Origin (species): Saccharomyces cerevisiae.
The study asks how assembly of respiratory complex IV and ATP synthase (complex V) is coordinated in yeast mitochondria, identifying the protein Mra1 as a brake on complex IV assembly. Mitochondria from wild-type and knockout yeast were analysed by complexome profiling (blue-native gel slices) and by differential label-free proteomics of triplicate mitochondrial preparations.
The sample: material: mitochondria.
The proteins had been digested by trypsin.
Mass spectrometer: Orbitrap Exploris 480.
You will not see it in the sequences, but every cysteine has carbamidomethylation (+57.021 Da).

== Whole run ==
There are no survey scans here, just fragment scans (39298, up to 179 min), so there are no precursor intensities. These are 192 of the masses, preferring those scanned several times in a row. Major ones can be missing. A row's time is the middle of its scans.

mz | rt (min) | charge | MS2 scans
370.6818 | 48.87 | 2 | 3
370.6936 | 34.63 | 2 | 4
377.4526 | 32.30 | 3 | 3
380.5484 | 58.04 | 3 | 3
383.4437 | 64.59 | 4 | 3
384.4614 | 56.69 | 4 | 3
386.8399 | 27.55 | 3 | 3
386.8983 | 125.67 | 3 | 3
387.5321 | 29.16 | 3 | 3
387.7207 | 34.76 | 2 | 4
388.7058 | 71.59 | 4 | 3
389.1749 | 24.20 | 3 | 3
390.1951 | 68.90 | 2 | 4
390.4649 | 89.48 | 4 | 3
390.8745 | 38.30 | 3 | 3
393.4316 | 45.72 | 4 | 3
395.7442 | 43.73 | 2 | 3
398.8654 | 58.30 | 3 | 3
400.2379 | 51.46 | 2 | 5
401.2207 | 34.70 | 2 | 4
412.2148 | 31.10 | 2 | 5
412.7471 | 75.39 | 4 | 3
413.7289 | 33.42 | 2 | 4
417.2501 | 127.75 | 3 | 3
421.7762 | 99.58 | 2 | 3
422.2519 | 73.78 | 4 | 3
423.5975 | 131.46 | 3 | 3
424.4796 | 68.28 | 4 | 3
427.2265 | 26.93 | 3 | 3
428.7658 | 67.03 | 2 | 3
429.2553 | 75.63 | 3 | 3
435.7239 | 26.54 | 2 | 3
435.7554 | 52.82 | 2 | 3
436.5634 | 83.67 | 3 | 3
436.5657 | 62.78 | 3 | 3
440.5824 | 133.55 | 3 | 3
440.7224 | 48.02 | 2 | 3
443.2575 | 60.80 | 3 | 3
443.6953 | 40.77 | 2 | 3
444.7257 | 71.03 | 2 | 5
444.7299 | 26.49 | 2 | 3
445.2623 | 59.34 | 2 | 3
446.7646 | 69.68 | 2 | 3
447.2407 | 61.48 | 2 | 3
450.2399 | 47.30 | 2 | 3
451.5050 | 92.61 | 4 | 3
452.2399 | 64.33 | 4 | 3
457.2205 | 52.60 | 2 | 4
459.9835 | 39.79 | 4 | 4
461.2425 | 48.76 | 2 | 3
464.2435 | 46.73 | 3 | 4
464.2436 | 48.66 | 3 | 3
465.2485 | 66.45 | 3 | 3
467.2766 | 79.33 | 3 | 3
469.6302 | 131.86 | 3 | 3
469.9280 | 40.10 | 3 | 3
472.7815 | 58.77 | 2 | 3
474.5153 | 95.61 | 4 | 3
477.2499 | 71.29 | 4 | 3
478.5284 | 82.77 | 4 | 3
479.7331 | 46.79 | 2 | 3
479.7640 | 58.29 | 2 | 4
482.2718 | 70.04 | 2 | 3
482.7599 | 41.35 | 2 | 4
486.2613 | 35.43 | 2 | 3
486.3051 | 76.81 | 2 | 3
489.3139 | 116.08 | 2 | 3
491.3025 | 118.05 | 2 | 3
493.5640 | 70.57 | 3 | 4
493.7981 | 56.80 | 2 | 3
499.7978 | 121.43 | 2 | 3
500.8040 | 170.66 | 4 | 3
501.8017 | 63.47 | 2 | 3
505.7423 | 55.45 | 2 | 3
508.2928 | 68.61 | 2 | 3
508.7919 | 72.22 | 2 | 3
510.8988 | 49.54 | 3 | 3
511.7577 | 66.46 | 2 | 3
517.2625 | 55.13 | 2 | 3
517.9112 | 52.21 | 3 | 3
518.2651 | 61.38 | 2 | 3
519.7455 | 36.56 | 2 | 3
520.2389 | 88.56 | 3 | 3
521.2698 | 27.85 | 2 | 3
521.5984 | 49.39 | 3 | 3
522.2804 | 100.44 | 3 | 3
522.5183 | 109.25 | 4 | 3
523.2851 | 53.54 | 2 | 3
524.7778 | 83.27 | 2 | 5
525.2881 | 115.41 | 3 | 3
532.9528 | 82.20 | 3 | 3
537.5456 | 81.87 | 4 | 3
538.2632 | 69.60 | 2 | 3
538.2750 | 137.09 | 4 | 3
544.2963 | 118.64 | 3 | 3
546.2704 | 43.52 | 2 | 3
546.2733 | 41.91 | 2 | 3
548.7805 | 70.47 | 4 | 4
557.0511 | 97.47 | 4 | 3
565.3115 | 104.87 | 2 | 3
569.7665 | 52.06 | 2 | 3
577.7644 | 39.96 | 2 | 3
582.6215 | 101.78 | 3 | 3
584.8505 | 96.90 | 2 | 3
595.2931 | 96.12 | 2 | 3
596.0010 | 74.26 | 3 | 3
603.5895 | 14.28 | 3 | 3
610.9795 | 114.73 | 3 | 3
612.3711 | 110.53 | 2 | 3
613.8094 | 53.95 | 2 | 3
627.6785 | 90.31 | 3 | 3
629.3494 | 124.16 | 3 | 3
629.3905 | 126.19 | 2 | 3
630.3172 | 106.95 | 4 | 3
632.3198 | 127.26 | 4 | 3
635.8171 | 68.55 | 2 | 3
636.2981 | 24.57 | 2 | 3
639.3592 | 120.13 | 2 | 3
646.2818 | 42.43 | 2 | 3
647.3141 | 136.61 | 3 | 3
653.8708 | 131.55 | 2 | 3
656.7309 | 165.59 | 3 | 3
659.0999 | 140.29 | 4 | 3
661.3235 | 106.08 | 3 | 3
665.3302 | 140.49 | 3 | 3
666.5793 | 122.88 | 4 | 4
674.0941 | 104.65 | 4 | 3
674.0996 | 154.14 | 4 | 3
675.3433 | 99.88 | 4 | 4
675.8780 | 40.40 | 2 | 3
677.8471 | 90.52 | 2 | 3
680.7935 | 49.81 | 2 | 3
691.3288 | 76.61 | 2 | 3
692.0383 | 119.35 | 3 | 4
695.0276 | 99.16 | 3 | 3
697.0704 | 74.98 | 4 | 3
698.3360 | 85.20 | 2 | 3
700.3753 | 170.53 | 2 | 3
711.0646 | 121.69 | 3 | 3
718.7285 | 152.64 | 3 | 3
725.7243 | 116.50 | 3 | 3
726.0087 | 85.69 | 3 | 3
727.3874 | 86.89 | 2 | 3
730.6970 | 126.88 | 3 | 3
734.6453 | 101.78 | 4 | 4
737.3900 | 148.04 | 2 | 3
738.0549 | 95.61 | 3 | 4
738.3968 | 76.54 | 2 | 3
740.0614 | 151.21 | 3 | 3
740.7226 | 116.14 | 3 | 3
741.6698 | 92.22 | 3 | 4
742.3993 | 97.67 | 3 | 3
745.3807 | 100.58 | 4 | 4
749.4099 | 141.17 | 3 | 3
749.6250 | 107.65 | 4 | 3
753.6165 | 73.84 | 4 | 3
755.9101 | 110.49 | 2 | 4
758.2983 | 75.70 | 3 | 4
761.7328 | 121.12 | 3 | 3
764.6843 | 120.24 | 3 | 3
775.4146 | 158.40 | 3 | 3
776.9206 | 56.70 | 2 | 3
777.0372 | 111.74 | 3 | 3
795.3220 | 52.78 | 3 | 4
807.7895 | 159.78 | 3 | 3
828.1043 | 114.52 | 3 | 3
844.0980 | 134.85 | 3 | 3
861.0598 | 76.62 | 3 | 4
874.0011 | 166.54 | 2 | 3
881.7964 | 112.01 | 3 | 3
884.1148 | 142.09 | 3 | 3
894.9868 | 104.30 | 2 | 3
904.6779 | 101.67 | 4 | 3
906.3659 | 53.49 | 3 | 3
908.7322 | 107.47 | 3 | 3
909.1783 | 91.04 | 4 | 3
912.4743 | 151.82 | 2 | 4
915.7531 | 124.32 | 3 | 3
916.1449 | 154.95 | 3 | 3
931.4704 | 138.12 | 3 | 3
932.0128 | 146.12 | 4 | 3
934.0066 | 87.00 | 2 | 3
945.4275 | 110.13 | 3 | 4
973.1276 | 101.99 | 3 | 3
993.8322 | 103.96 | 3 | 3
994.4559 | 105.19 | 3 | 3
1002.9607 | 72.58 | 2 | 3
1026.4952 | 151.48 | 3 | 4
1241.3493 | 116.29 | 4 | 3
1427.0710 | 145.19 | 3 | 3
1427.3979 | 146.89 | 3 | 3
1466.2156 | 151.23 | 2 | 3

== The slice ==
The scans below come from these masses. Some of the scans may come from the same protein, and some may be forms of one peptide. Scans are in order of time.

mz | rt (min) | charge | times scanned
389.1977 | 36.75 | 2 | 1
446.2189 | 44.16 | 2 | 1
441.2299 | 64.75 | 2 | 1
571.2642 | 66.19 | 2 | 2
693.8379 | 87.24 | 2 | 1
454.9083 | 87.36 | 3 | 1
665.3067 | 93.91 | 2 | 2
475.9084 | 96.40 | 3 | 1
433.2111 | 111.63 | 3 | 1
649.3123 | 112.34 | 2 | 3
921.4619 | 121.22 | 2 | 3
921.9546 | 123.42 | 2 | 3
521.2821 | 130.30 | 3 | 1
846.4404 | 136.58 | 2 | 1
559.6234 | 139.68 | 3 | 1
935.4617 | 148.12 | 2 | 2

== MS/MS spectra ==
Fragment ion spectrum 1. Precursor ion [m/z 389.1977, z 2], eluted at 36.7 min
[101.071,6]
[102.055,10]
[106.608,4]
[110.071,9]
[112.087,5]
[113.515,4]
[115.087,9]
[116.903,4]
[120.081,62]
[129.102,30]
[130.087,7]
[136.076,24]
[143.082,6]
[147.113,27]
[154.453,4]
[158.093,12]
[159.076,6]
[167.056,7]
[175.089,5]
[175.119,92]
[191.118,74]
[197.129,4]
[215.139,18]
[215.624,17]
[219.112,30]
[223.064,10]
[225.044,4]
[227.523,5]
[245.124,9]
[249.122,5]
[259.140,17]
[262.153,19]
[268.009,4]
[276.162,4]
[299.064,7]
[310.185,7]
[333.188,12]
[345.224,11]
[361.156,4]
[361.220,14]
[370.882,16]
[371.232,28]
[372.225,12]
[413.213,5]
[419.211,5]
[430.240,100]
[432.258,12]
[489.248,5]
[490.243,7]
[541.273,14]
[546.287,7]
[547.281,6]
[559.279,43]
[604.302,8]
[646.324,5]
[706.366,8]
Candidate sequences:
  AFEPASR (near certain)
From: Cytochrome b-c1 complex subunit 1, mitochondrial (COR1, P07256)
Explained peaks:
imm E: 102.055
imm R-17: 112.087
imm F: 120.081
y1-17: 158.093
int. AS: 159.076
y1: 175.119
a2: 191.118
y4^2+: 215.624
b2: 219.112
y2-17: 245.124
y2: 262.153
y3: 333.188
y4-17: 413.213
y4: 430.240
y5-18: 541.273
y5: 559.279

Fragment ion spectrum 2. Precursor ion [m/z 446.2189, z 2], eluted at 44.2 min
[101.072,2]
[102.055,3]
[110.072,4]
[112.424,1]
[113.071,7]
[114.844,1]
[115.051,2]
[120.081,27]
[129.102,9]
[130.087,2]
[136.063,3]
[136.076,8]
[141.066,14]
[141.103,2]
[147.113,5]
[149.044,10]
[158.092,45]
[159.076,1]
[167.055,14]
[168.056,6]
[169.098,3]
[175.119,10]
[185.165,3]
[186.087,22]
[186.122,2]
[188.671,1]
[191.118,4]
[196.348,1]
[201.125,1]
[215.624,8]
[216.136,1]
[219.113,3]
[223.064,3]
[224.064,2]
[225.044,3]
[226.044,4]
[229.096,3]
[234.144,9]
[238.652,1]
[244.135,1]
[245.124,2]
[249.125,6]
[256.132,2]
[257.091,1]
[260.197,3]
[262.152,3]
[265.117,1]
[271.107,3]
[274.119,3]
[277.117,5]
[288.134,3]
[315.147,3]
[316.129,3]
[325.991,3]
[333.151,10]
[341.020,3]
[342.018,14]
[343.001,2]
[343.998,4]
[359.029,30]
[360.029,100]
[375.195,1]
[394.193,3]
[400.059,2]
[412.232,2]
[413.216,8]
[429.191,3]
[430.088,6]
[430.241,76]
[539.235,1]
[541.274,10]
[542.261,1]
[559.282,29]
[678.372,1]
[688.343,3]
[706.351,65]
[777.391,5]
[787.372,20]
Against scan 1, this peptide measures about 114.04 Da heavier. Recurring here: that scan's y1, y2, y4, y4^2+ and y5.
Candidate sequences:
  NAFEPASR (near certain)
From: Cytochrome b-c1 complex subunit 1, mitochondrial (COR1, P07256)
Explained peaks:
imm E: 102.055
imm F: 120.081
int. AS-18: 141.066
int. PA-28: 141.103
a2: 158.092
int. AS: 159.076
int. PA: 169.098
y1: 175.119
b2: 186.087
int. AF-28: 191.118
y4^2+: 215.624
int. AF: 219.113
y2-17: 245.124
int. FE-28: 249.125
y2: 262.152
int. FE: 277.117
b3-18: 315.147
b3-17: 316.129
y4-18: 412.232
y4-17: 413.216
y4: 430.241
y5-18: 541.274
y5-17: 542.261
y5: 559.282
y6-18: 688.343
y6: 706.351
y7: 777.391

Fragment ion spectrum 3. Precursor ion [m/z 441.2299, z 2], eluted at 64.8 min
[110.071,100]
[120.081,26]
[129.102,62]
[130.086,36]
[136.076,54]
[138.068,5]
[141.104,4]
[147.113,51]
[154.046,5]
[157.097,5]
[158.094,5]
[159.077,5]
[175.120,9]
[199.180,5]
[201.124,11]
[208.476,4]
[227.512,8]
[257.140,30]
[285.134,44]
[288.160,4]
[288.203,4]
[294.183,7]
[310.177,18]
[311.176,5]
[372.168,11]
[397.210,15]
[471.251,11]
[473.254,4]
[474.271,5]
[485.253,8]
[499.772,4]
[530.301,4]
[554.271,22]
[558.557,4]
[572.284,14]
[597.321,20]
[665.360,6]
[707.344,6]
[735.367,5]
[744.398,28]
Candidate sequences:
  HFSLSYK (near certain)
From: Cytochrome b-c1 complex subunit 1, mitochondrial (COR1, P07256)
Explained peaks:
imm H: 110.071
imm F: 120.081
y1-18: 129.102
y1-17: 130.086
imm Y: 136.076
y1: 147.113
int. SL: 201.124
a2: 257.140
b2: 285.134
y2: 310.177
b3: 372.168
y3: 397.210
b4: 485.253
b5-18: 554.271
b5: 572.284
y5: 597.321
y6: 744.398

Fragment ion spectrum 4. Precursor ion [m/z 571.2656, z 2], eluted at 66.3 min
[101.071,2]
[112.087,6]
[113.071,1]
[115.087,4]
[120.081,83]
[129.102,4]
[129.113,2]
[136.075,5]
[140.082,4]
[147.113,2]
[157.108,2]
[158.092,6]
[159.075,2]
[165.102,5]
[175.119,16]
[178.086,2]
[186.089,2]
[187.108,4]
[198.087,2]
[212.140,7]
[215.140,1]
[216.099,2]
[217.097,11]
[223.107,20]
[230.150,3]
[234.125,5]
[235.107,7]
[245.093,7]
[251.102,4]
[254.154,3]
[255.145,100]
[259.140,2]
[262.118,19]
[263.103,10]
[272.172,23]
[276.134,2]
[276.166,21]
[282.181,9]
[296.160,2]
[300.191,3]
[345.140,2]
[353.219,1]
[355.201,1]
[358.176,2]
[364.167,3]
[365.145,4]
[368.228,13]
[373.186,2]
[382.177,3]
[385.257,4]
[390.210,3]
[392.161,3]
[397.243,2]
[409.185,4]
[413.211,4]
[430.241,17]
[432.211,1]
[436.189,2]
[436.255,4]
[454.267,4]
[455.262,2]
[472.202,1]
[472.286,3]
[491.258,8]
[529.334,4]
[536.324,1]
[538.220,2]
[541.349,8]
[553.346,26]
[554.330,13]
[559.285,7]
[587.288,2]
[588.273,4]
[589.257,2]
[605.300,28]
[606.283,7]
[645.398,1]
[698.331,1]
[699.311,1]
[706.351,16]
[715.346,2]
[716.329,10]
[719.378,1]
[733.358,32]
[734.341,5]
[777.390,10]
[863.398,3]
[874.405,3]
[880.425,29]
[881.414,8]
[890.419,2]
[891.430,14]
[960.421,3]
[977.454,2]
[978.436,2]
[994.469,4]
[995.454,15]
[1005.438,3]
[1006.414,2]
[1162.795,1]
Against scan 2, the neutral mass is about 250.09 Da heavier. Shared peaks include scan 2's y1, y4, y5, y6 and y7.
Candidate sequences:
  SYNAFEPASR (near certain)
From: Cytochrome b-c1 complex subunit 1, mitochondrial (COR1, P07256)
Explained peaks:
imm R-17: 112.087
imm F: 120.081
imm R: 129.113
imm Y: 136.075
y1-18: 157.108
y1-17: 158.092
y1: 175.119
a2: 223.107
b2: 251.102
b3: 365.145
y4-17: 413.211
y4: 430.241
y5: 559.285
y6: 706.351
y7: 777.390
y8-17: 874.405
y8: 891.430

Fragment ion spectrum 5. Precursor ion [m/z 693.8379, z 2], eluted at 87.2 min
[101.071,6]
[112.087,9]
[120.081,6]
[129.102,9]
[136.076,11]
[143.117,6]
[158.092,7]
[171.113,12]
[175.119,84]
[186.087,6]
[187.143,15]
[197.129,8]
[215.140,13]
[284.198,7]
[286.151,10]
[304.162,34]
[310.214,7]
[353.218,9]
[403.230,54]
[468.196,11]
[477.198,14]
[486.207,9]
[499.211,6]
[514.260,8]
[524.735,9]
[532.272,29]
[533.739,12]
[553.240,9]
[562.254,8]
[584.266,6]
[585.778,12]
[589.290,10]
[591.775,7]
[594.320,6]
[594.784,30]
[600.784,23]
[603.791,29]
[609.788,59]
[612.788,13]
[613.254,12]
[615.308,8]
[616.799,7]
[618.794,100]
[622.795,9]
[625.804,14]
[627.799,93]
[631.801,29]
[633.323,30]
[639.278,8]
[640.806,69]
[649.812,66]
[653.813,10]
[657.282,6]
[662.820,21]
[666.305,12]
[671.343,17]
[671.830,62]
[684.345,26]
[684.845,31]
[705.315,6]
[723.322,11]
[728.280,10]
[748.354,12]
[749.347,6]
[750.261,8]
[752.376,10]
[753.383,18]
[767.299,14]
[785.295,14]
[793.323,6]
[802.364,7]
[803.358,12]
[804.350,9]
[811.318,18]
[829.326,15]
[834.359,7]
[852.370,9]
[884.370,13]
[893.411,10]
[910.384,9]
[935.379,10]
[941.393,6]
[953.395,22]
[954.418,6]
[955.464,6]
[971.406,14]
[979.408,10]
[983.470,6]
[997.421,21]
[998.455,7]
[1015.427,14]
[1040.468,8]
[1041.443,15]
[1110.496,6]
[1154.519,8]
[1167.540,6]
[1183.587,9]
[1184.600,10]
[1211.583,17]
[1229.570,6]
Candidate sequences:
  LTISVTDTEVER + an aluminium ion in place of three protons (+23.958 Da) (site open) (very likely)
From: Cytochrome b-c1 complex subunit 1, mitochondrial (COR1, P07256)
Explained peaks:
imm R-17: 112.087
y1-17: 158.092
y1: 175.119
a2: 187.143
b2-18: 197.129
b2: 215.140
y2-18: 286.151
y2: 304.162
b3-18: 310.214
y3: 403.230
y4-18: 514.260
y4: 532.272
y5-18: 615.308
y5: 633.323
y8-18: 954.418
y9-18: 1041.443
y10-18: 1154.519

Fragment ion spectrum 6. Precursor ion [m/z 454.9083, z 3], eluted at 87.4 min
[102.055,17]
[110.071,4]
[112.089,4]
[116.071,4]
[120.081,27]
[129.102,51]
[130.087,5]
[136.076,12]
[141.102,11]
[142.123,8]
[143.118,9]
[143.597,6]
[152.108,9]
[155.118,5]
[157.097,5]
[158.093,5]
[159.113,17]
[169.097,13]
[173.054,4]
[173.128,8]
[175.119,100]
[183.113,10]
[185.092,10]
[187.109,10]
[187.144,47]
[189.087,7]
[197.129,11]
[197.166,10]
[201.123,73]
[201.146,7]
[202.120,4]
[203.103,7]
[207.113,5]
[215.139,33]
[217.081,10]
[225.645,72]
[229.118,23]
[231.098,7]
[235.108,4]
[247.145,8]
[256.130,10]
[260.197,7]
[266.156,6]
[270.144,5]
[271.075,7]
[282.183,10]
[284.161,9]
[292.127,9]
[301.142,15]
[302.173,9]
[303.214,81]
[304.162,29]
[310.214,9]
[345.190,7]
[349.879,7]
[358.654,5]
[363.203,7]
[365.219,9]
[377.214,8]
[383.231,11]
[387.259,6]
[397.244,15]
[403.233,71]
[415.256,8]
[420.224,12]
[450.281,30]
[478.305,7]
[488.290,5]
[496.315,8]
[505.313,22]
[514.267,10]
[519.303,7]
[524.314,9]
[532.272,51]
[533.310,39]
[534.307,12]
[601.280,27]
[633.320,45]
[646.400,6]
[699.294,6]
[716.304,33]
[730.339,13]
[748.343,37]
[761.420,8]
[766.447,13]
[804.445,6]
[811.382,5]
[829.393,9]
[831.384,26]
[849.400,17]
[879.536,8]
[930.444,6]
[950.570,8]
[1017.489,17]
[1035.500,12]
Relative to scan 5, this peptide measures about 23.96 Da lighter. Recurring here: that scan's b2, y1, y2, y3, y4 and y5.
Candidate sequences:
  LTISVTDTEVER (near certain)
From: Cytochrome b-c1 complex subunit 1, mitochondrial (COR1, P07256)
Explained peaks:
imm E: 102.055
y1-17: 158.093
y1: 175.119
a2: 187.144
b2-18: 197.129
y3^2+: 202.120
b2: 215.139
int. TIS-18: 284.161
int. TIS: 302.173
y2: 304.162
b3-18: 310.214
a4: 387.259
b4-18: 397.244
y3: 403.233
b4: 415.256
b5-18: 496.315
y4-18: 514.267
y4: 532.272
y5: 633.320
y6-18: 730.339
y6: 748.343
y7-18: 831.384
y7: 849.400
y8-18: 930.444
y9-18: 1017.489
y9: 1035.500

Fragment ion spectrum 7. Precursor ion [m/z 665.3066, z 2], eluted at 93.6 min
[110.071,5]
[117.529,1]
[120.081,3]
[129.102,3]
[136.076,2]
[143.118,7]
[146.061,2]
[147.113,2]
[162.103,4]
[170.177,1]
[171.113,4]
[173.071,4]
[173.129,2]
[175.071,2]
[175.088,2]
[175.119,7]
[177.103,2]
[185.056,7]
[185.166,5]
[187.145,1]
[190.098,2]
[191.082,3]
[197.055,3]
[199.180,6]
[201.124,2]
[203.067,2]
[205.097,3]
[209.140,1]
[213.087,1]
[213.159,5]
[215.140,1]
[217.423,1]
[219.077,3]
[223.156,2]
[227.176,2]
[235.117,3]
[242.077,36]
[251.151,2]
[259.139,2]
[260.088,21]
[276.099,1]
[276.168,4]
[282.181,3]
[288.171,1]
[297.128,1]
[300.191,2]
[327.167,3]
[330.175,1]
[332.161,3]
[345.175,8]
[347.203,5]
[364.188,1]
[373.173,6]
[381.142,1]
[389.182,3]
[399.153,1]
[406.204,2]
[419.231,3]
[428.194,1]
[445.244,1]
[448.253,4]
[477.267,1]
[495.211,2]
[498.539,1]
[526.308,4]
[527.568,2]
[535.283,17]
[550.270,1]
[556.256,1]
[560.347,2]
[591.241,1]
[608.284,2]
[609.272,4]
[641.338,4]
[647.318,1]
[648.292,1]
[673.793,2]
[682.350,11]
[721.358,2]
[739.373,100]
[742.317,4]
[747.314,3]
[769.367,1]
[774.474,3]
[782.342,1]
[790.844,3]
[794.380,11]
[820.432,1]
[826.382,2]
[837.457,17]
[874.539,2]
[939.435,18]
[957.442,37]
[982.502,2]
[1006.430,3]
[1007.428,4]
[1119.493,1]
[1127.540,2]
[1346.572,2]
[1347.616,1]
Candidate sequences:
  DSGLW(+31.99)GFSTATR (very likely)
From: Cytochrome b-c1 complex subunit 1, mitochondrial (COR1, P07256)
Explained peaks:
imm F: 120.081
int. GL-28: 143.118
int. GL: 171.113
a2: 175.071
y1: 175.119
int. GF-28: 177.103
b2-18: 185.056
b2: 203.067
int. GF: 205.097
b3-18: 242.077
y2-17: 259.139
b3: 260.088
int. W(+31.99)G: 276.099
y2: 276.168
y3-17: 330.175
int. LW(+31.99): 332.161
a4: 345.175
y3: 347.203
b4: 373.173
int. GLW(+31.99): 389.182
y4: 448.253
y5: 535.283
b5: 591.241
y6: 682.350
y7-18: 721.358
y7: 739.373
y8-18: 939.435
y8: 957.442
y10: 1127.540

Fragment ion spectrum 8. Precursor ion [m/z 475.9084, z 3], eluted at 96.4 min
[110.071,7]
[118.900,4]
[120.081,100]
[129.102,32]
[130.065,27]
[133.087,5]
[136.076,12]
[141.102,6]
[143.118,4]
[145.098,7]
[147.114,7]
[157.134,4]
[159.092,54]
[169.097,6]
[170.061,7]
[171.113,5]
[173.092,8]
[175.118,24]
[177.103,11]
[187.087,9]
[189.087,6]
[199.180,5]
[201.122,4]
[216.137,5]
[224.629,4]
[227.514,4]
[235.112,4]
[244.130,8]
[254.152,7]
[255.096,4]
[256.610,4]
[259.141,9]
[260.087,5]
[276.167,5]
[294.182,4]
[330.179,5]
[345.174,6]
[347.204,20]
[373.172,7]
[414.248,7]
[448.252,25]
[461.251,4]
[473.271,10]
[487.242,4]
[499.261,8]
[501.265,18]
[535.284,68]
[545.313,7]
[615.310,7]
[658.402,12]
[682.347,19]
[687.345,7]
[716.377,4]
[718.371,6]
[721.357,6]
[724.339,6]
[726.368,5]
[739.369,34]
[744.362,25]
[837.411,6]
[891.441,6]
Relative to scan 7, the neutral mass is about 96.10 Da heavier. The peaks in common include scan 7's y1, y2, y3, y4, y5, y6 and y7. Moved by the same mass: that scan's b5 to 687.345 (b6 here).
Candidate sequences:
  KDSGLWGFSTATR (near certain)
From: Cytochrome b-c1 complex subunit 1, mitochondrial (COR1, P07256)
Explained peaks:
imm F: 120.081
int. GL-28: 143.118
int. TA-28: 145.098
imm W: 159.092
int. GL: 171.113
int. TA: 173.092
y1: 175.118
int. ST: 189.087
a2: 216.137
y4^2+: 224.629
b2: 244.130
y2-17: 259.141
int. DSG: 260.087
y2: 276.167
y3-17: 330.179
y3: 347.204
int. DSGL: 373.172
y4: 448.252
a5: 473.271
b5: 501.265
y5: 535.284
y6: 682.347
b6: 687.345
a7: 716.377
y7-18: 721.357
y7: 739.369
b7: 744.362
b8: 891.441

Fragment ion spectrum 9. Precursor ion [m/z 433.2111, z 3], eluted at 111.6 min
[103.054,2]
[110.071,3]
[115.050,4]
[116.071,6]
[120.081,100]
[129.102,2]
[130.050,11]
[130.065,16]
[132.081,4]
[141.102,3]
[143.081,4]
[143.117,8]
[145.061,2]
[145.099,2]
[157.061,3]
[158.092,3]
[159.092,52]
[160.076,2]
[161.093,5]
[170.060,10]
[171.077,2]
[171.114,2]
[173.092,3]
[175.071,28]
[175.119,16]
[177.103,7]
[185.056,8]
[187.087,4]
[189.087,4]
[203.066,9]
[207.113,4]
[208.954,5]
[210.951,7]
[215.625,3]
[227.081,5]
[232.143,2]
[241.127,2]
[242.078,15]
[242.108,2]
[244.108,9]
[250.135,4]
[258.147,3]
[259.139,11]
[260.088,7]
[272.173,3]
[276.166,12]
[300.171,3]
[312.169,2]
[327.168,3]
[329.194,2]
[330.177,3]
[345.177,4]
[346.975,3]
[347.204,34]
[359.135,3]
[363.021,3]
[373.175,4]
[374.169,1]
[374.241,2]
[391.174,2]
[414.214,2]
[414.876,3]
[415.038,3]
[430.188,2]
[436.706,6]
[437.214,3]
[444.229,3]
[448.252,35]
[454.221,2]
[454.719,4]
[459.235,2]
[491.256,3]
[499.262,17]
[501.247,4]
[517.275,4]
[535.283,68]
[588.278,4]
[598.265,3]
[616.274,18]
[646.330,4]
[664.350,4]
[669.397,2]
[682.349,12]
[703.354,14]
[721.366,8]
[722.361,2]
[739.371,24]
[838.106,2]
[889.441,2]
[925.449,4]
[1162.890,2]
Relative to scan 7, this peptide measures about 31.99 Da lighter. The peaks in common include scan 7's b4, y1, y2, y3, y4, y5, y6 and y7. Shifted by that mass: scan 7's y8 to 925.449.
Candidate sequences:
  DSGLWGFSTATR (near certain)
From: Cytochrome b-c1 complex subunit 1, mitochondrial (COR1, P07256)
Explained peaks:
imm F: 120.081
int. GL-28: 143.117
int. SG: 145.061
int. TA-28: 145.099
y1-17: 158.092
imm W: 159.092
int. ST-28: 161.093
int. ST-18: 171.077
int. GL: 171.114
int. TA: 173.092
a2: 175.071
y1: 175.119
b2-18: 185.056
int. ST: 189.087
b2: 203.066
y4-18^2+: 215.625
b3-18: 242.078
int. WG: 244.108
int. SGL: 258.147
y2-17: 259.139
b3: 260.088
int. LW-28: 272.173
y2: 276.166
int. LW: 300.171
y3-18: 329.194
y3-17: 330.177
a4: 345.177
y3: 347.204
b4: 373.175
int. WGF: 391.174
int. GLWG: 414.214
y4: 448.252
y8-18^2+: 454.221
y8-17^2+: 454.719
y5-18: 517.275
y5: 535.283
a6: 588.278
b6-18: 598.265
b6: 616.274
y6-18: 664.350
y6: 682.349
y7-18: 721.366
y7: 739.371
y8: 925.449

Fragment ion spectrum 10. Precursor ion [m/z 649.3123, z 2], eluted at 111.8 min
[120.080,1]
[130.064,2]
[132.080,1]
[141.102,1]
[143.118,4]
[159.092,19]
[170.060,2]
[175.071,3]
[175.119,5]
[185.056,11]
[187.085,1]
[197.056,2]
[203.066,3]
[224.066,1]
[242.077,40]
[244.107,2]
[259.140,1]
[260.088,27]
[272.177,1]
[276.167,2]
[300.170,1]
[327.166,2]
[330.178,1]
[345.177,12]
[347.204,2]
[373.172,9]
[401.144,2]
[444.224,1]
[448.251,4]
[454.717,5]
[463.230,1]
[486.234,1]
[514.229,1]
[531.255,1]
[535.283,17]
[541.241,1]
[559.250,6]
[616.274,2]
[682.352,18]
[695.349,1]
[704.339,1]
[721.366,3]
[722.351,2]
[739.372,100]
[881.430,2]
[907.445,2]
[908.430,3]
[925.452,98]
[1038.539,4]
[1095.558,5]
Same neutral mass as scan 9, in a different charge state and at about the same time. Shared peaks include scan 9's y1, y2, y3, y4, y5, y6, y7 and y8.
Candidate sequences:
  DSGLWGFSTATR (near certain)
From: Cytochrome b-c1 complex subunit 1, mitochondrial (COR1, P07256)
Explained peaks:
imm F: 120.080
imm W: 159.092
a2: 175.071
y1: 175.119
b2-18: 185.056
b2: 203.066
b3-18: 242.077
int. WG: 244.107
y2-17: 259.140
b3: 260.088
int. LW-28: 272.177
y2: 276.167
int. LW: 300.170
y3-17: 330.178
a4: 345.177
y3: 347.204
b4: 373.172
int. SGLW: 444.224
y4: 448.251
y8-17^2+: 454.717
y8^2+: 463.230
a5: 531.255
y5: 535.283
b5-18: 541.241
b5: 559.250
b6: 616.274
y6: 682.352
y7-18: 721.366
y7-17: 722.351
y7: 739.372
y8-18: 907.445
y8-17: 908.430
y8: 925.452
y9: 1038.539
y10: 1095.558

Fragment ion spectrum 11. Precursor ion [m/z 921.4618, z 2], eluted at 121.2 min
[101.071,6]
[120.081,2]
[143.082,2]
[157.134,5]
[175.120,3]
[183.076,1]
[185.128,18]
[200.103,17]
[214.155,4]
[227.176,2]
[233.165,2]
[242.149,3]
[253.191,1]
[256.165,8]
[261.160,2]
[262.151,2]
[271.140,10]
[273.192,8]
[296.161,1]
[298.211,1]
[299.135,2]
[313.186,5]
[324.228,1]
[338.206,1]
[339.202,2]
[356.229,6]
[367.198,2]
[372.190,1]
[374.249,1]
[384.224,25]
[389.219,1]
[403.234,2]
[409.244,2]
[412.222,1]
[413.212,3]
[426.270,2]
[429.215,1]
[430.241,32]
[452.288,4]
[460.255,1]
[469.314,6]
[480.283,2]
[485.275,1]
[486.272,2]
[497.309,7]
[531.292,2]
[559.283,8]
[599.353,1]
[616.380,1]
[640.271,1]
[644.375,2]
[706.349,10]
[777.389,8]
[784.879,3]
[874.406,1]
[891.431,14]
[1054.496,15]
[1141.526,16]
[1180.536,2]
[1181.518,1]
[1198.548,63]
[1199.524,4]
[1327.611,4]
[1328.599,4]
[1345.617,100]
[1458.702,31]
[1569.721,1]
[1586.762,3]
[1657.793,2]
Against scan 4, the neutral mass is about 700.39 Da heavier. Shared peaks include that scan's y1, y4, y5, y6, y7 and y8.
Candidate sequences:
  LAAQIFGSYNAFEPASR (near certain)
From: Cytochrome b-c1 complex subunit 1, mitochondrial (COR1, P07256)
Explained peaks:
imm Q: 101.071
imm F: 120.081
int. AA: 143.082
a2: 157.134
y1: 175.120
b2: 185.128
int. AQ: 200.103
int. QI-28: 214.155
int. IF-28: 233.165
int. QI: 242.149
b3: 256.165
int. IF: 261.160
y2: 262.151
int. AAQ: 271.140
int. AQI: 313.186
a4: 356.229
b4-17: 367.198
b4: 384.224
int. QIF: 389.219
y4-17: 413.212
y4: 430.241
int. AQIF: 460.255
a5: 469.314
b5-17: 480.283
b5: 497.309
y5: 559.283
a6: 616.380
b6: 644.375
y6: 706.349
y7: 777.389
y14-18^2+: 784.879
y8-17: 874.406
y8: 891.431
y9: 1054.496
y10: 1141.526
y11-18: 1180.536
y11-17: 1181.518
y11: 1198.548
y12-18: 1327.611
y12-17: 1328.599
y12: 1345.617
y13: 1458.702
y14-17: 1569.721
y14: 1586.762
y15: 1657.793

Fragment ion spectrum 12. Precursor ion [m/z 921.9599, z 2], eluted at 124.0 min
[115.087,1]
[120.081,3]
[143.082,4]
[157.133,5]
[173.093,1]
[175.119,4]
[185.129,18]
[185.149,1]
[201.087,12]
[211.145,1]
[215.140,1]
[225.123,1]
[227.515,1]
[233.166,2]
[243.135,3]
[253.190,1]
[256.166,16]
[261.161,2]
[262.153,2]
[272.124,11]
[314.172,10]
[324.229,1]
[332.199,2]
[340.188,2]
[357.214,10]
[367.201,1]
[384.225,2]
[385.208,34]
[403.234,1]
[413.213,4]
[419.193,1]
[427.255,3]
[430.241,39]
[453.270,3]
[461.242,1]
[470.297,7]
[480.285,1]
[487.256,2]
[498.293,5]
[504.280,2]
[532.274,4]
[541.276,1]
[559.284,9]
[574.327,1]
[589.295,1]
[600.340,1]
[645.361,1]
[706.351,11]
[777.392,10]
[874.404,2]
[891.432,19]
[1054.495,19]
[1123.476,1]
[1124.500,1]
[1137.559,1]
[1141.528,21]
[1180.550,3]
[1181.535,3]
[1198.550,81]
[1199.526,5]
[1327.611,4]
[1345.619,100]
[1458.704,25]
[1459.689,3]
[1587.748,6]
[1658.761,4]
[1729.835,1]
Compared with scan 11, the neutral mass is about 1.00 Da heavier. The peaks in common include scan 11's y6, y7, y8, y9, y10, y11, y12 and y13. Shifted by that mass: that scan's b5 to 498.293, b6 to 645.361, y14 to 1587.748.
Candidate sequences:
  LAAQ(+0.98)IFGSYNAFEPASR (very likely)
From: Cytochrome b-c1 complex subunit 1, mitochondrial (COR1, P07256)
Explained peaks:
int. AA-28: 115.087
imm F: 120.081
int. AA: 143.082
a2: 157.133
int. AQ(+0.98)-28: 173.093
y1: 175.119
b2: 185.129
int. AQ(+0.98): 201.087
int. Q(+0.98)I-28: 215.140
int. IF-28: 233.166
int. Q(+0.98)I: 243.135
b3: 256.166
int. IF: 261.161
y2: 262.153
int. AAQ(+0.98): 272.124
int. AQ(+0.98)I: 314.172
a4: 357.214
b4-18: 367.201
b4: 385.208
y4-17: 413.213
y4: 430.241
int. AQ(+0.98)IF: 461.242
a5: 470.297
b5-18: 480.285
b5: 498.293
y5-18: 541.276
y5: 559.284
b6: 645.361
y6: 706.351
y7: 777.392
y8-17: 874.404
y8: 891.432
y9: 1054.495
y10-17: 1124.500
b11: 1137.559
y10: 1141.528
y11-18: 1180.550
y11: 1198.550
y12-18: 1327.611
y12: 1345.619
y13: 1458.704
y14: 1587.748
y16: 1729.835

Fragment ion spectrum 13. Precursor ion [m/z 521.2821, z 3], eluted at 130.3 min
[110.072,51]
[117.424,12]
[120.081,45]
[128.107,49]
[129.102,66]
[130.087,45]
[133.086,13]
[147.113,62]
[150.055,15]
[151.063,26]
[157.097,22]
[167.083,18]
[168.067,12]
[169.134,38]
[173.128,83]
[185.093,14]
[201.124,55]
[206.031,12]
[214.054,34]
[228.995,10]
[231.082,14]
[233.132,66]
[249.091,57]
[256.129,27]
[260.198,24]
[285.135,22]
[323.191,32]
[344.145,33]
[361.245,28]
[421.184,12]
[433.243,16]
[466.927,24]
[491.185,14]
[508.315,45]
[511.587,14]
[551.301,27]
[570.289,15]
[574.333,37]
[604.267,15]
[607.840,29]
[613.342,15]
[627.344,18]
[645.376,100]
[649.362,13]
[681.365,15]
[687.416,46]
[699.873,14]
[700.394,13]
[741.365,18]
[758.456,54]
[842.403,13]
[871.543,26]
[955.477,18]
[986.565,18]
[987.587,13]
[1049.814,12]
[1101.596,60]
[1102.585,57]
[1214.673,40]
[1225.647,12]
Candidate sequences:
  VTM(+15.99)IDDLIHFTLK (near certain)
From: Cytochrome b-c1 complex subunit 1, mitochondrial (COR1, P07256)
Explained peaks:
imm H: 110.072
imm F: 120.081
y1-18: 129.102
y1-17: 130.087
y1: 147.113
a2: 173.128
b2: 201.124
int. TM(+15.99)-18: 231.082
int. TM(+15.99): 249.091
y2: 260.198
int. HF: 285.135
y5^2+: 323.191
int. IDD: 344.145
y3: 361.245
int. M(+15.99)IDD: 491.185
y4: 508.315
y9^2+: 551.301
y10^2+: 607.840
y5: 645.376
y11-64^2+: 649.362
y11^2+: 681.365
y6: 758.456
y7: 871.543
y8: 986.565
y9: 1101.596
y10: 1214.673

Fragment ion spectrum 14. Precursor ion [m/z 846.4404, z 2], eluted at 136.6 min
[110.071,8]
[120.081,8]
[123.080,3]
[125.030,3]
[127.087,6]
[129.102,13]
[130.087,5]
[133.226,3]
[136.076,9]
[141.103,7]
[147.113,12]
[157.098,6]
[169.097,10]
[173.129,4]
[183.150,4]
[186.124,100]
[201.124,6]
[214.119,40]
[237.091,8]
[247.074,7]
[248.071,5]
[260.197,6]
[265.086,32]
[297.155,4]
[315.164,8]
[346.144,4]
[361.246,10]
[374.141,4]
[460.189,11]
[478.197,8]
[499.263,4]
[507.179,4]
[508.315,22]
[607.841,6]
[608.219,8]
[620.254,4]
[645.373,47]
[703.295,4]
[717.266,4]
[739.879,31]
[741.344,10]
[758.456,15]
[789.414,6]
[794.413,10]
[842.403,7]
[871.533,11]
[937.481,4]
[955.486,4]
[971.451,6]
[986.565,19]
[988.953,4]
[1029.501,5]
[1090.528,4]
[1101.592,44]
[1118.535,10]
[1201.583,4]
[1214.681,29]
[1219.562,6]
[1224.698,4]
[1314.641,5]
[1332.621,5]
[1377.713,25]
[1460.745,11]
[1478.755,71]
Relative to scan 13, this peptide measures about 130.04 Da heavier. Recurring here: scan 13's y4, y5, y6, y7, y8, y9, y10 and y10^2+.
Candidate sequences:
  NVTM(+31.99)IDDLIHFTLK (very likely)
From: Cytochrome b-c1 complex subunit 1, mitochondrial (COR1, P07256)
Explained peaks:
imm H: 110.071
imm F: 120.081
y1-18: 129.102
y1-17: 130.087
y1: 147.113
int. VT-28: 173.129
a2: 186.124
int. VT: 201.124
b2: 214.119
int. TM(+31.99)-28: 237.091
int. TM(+31.99)-18: 247.074
y2: 260.197
int. TM(+31.99): 265.086
b3-18: 297.155
b3: 315.164
y3: 361.246
b4-18: 460.189
b4: 478.197
int. IHFT: 499.263
int. M(+31.99)IDD: 507.179
y4: 508.315
y10^2+: 607.841
y5: 645.373
y12^2+: 739.879
y6: 758.456
y13^2+: 789.414
y7: 871.533
y8: 986.565
b9-18: 1029.501
y9: 1101.592
y10: 1214.681
y11: 1377.713
y12-18: 1460.745
y12: 1478.755

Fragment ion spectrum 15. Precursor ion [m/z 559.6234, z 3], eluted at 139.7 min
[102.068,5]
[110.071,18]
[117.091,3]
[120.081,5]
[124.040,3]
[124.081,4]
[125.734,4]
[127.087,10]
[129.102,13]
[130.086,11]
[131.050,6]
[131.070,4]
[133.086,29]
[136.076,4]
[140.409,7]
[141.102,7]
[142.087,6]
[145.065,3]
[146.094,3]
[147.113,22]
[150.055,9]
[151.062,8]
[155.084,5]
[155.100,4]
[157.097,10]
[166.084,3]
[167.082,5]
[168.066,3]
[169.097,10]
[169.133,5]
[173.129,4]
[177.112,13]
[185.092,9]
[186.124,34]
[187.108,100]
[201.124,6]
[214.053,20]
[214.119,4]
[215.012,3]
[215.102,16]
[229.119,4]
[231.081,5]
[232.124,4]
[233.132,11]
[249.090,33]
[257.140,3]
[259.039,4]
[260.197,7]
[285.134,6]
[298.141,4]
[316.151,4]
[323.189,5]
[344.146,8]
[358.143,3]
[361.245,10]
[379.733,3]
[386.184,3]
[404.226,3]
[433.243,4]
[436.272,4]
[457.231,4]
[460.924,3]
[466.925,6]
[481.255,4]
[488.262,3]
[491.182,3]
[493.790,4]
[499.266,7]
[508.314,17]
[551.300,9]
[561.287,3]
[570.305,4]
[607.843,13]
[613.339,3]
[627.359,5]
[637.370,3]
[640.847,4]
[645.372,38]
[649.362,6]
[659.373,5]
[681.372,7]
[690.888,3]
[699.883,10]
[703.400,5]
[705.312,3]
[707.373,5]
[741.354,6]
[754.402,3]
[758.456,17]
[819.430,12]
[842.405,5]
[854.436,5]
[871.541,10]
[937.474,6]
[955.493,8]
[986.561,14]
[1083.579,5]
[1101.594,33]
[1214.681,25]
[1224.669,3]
Relative to scan 13, the neutral mass is about 115.02 Da heavier. Shared peaks include scan 13's y5^2+, y6, y7, y8, y9, y9^2+, y10 and y10^2+. Moved by the same mass: scan 13's b2 to 316.151 (b3 here).
Candidate sequences:
  N(+0.98)VTM(+15.99)IDDLIHFTLK (very likely)
From: Cytochrome b-c1 complex subunit 1, mitochondrial (COR1, P07256)
Explained peaks:
imm H: 110.071
imm F: 120.081
y1-18: 129.102
y1-17: 130.086
y1: 147.113
int. VT-28: 173.129
a2: 187.108
int. VT: 201.124
b2: 215.102
int. ID: 229.119
int. TM(+15.99)-18: 231.081
int. TM(+15.99): 249.090
int. HF-28: 257.140
y2: 260.197
int. HF: 285.134
b3-18: 298.141
b3: 316.151
y5^2+: 323.189
int. IDD: 344.146
y3: 361.245
y6^2+: 379.733
int. HFT: 386.184
y7^2+: 436.272
int. IDDL: 457.231
y12^3+: 488.262
int. M(+15.99)IDD: 491.182
y8^2+: 493.790
int. IHFT: 499.266
y4: 508.314
y9^2+: 551.300
y10^2+: 607.843
y5-18: 627.359
y5: 645.372
y6: 758.456
y7: 871.541
y8: 986.561
y9-18: 1083.579
y9: 1101.594
y10: 1214.681

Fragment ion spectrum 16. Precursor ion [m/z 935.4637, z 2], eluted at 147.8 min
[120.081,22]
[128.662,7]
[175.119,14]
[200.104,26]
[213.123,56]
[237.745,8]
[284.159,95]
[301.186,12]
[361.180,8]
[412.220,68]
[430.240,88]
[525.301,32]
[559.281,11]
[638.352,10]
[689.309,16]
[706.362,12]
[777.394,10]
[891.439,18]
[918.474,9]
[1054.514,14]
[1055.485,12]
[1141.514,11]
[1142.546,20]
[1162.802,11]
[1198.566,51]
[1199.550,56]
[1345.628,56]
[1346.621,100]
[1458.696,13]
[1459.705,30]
Compared with scan 11, the neutral mass is about 28.00 Da heavier. The peaks in common include that scan's y6, y7, y8, y9, y10, y11, y12 and y13. Moved by the same mass: scan 11's b4 to 412.220, b5 to 525.301.
Candidate sequences:
  (+27.99)-LAAQIFGSYNAFEPASR (very likely)
From: Cytochrome b-c1 complex subunit 1, mitochondrial (COR1, P07256)
Explained peaks:
imm F: 120.081
y1: 175.119
int. AQ: 200.104
b2: 213.123
b3: 284.159
b4: 412.220
y4: 430.240
b5: 525.301
y5: 559.281
y6: 706.362
y7: 777.394
y8: 891.439
y9: 1054.514
y10: 1141.514
y11: 1198.566
y12: 1345.628
y13: 1458.696

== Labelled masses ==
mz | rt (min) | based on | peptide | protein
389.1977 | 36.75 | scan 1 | AFEPASR | COR1
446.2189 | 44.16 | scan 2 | NAFEPASR | COR1
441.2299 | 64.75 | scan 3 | HFSLSYK | COR1
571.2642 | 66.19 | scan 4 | SYNAFEPASR | COR1
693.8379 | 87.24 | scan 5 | LTISVTDTEVER + an aluminium ion in place of three protons (+23.958 Da) (site open) | COR1
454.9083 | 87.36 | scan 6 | LTISVTDTEVER | COR1
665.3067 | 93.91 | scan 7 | DSGLW(+31.99)GFSTATR | COR1
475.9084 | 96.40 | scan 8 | KDSGLWGFSTATR | COR1
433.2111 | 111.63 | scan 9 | DSGLWGFSTATR | COR1
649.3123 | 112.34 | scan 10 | DSGLWGFSTATR | COR1
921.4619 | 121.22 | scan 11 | LAAQIFGSYNAFEPASR | COR1
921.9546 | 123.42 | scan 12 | LAAQ(+0.98)IFGSYNAFEPASR | COR1
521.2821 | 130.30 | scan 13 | VTM(+15.99)IDDLIHFTLK | COR1
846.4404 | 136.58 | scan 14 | NVTM(+31.99)IDDLIHFTLK | COR1
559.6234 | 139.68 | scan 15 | N(+0.98)VTM(+15.99)IDDLIHFTLK | COR1
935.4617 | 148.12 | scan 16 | (+27.99)-LAAQIFGSYNAFEPASR | COR1

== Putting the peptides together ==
- Scans 1, 2, 3, 4, 5, 6, 7, 8, 9, 10, 11, 12, 13, 14, 15 and 16: 10 peptides of Cytochrome b-c1 complex subunit 1, mitochondrial (COR1, P07256). These scans cover residues 280-296, 317-349 and 354-365 of its 457 residues.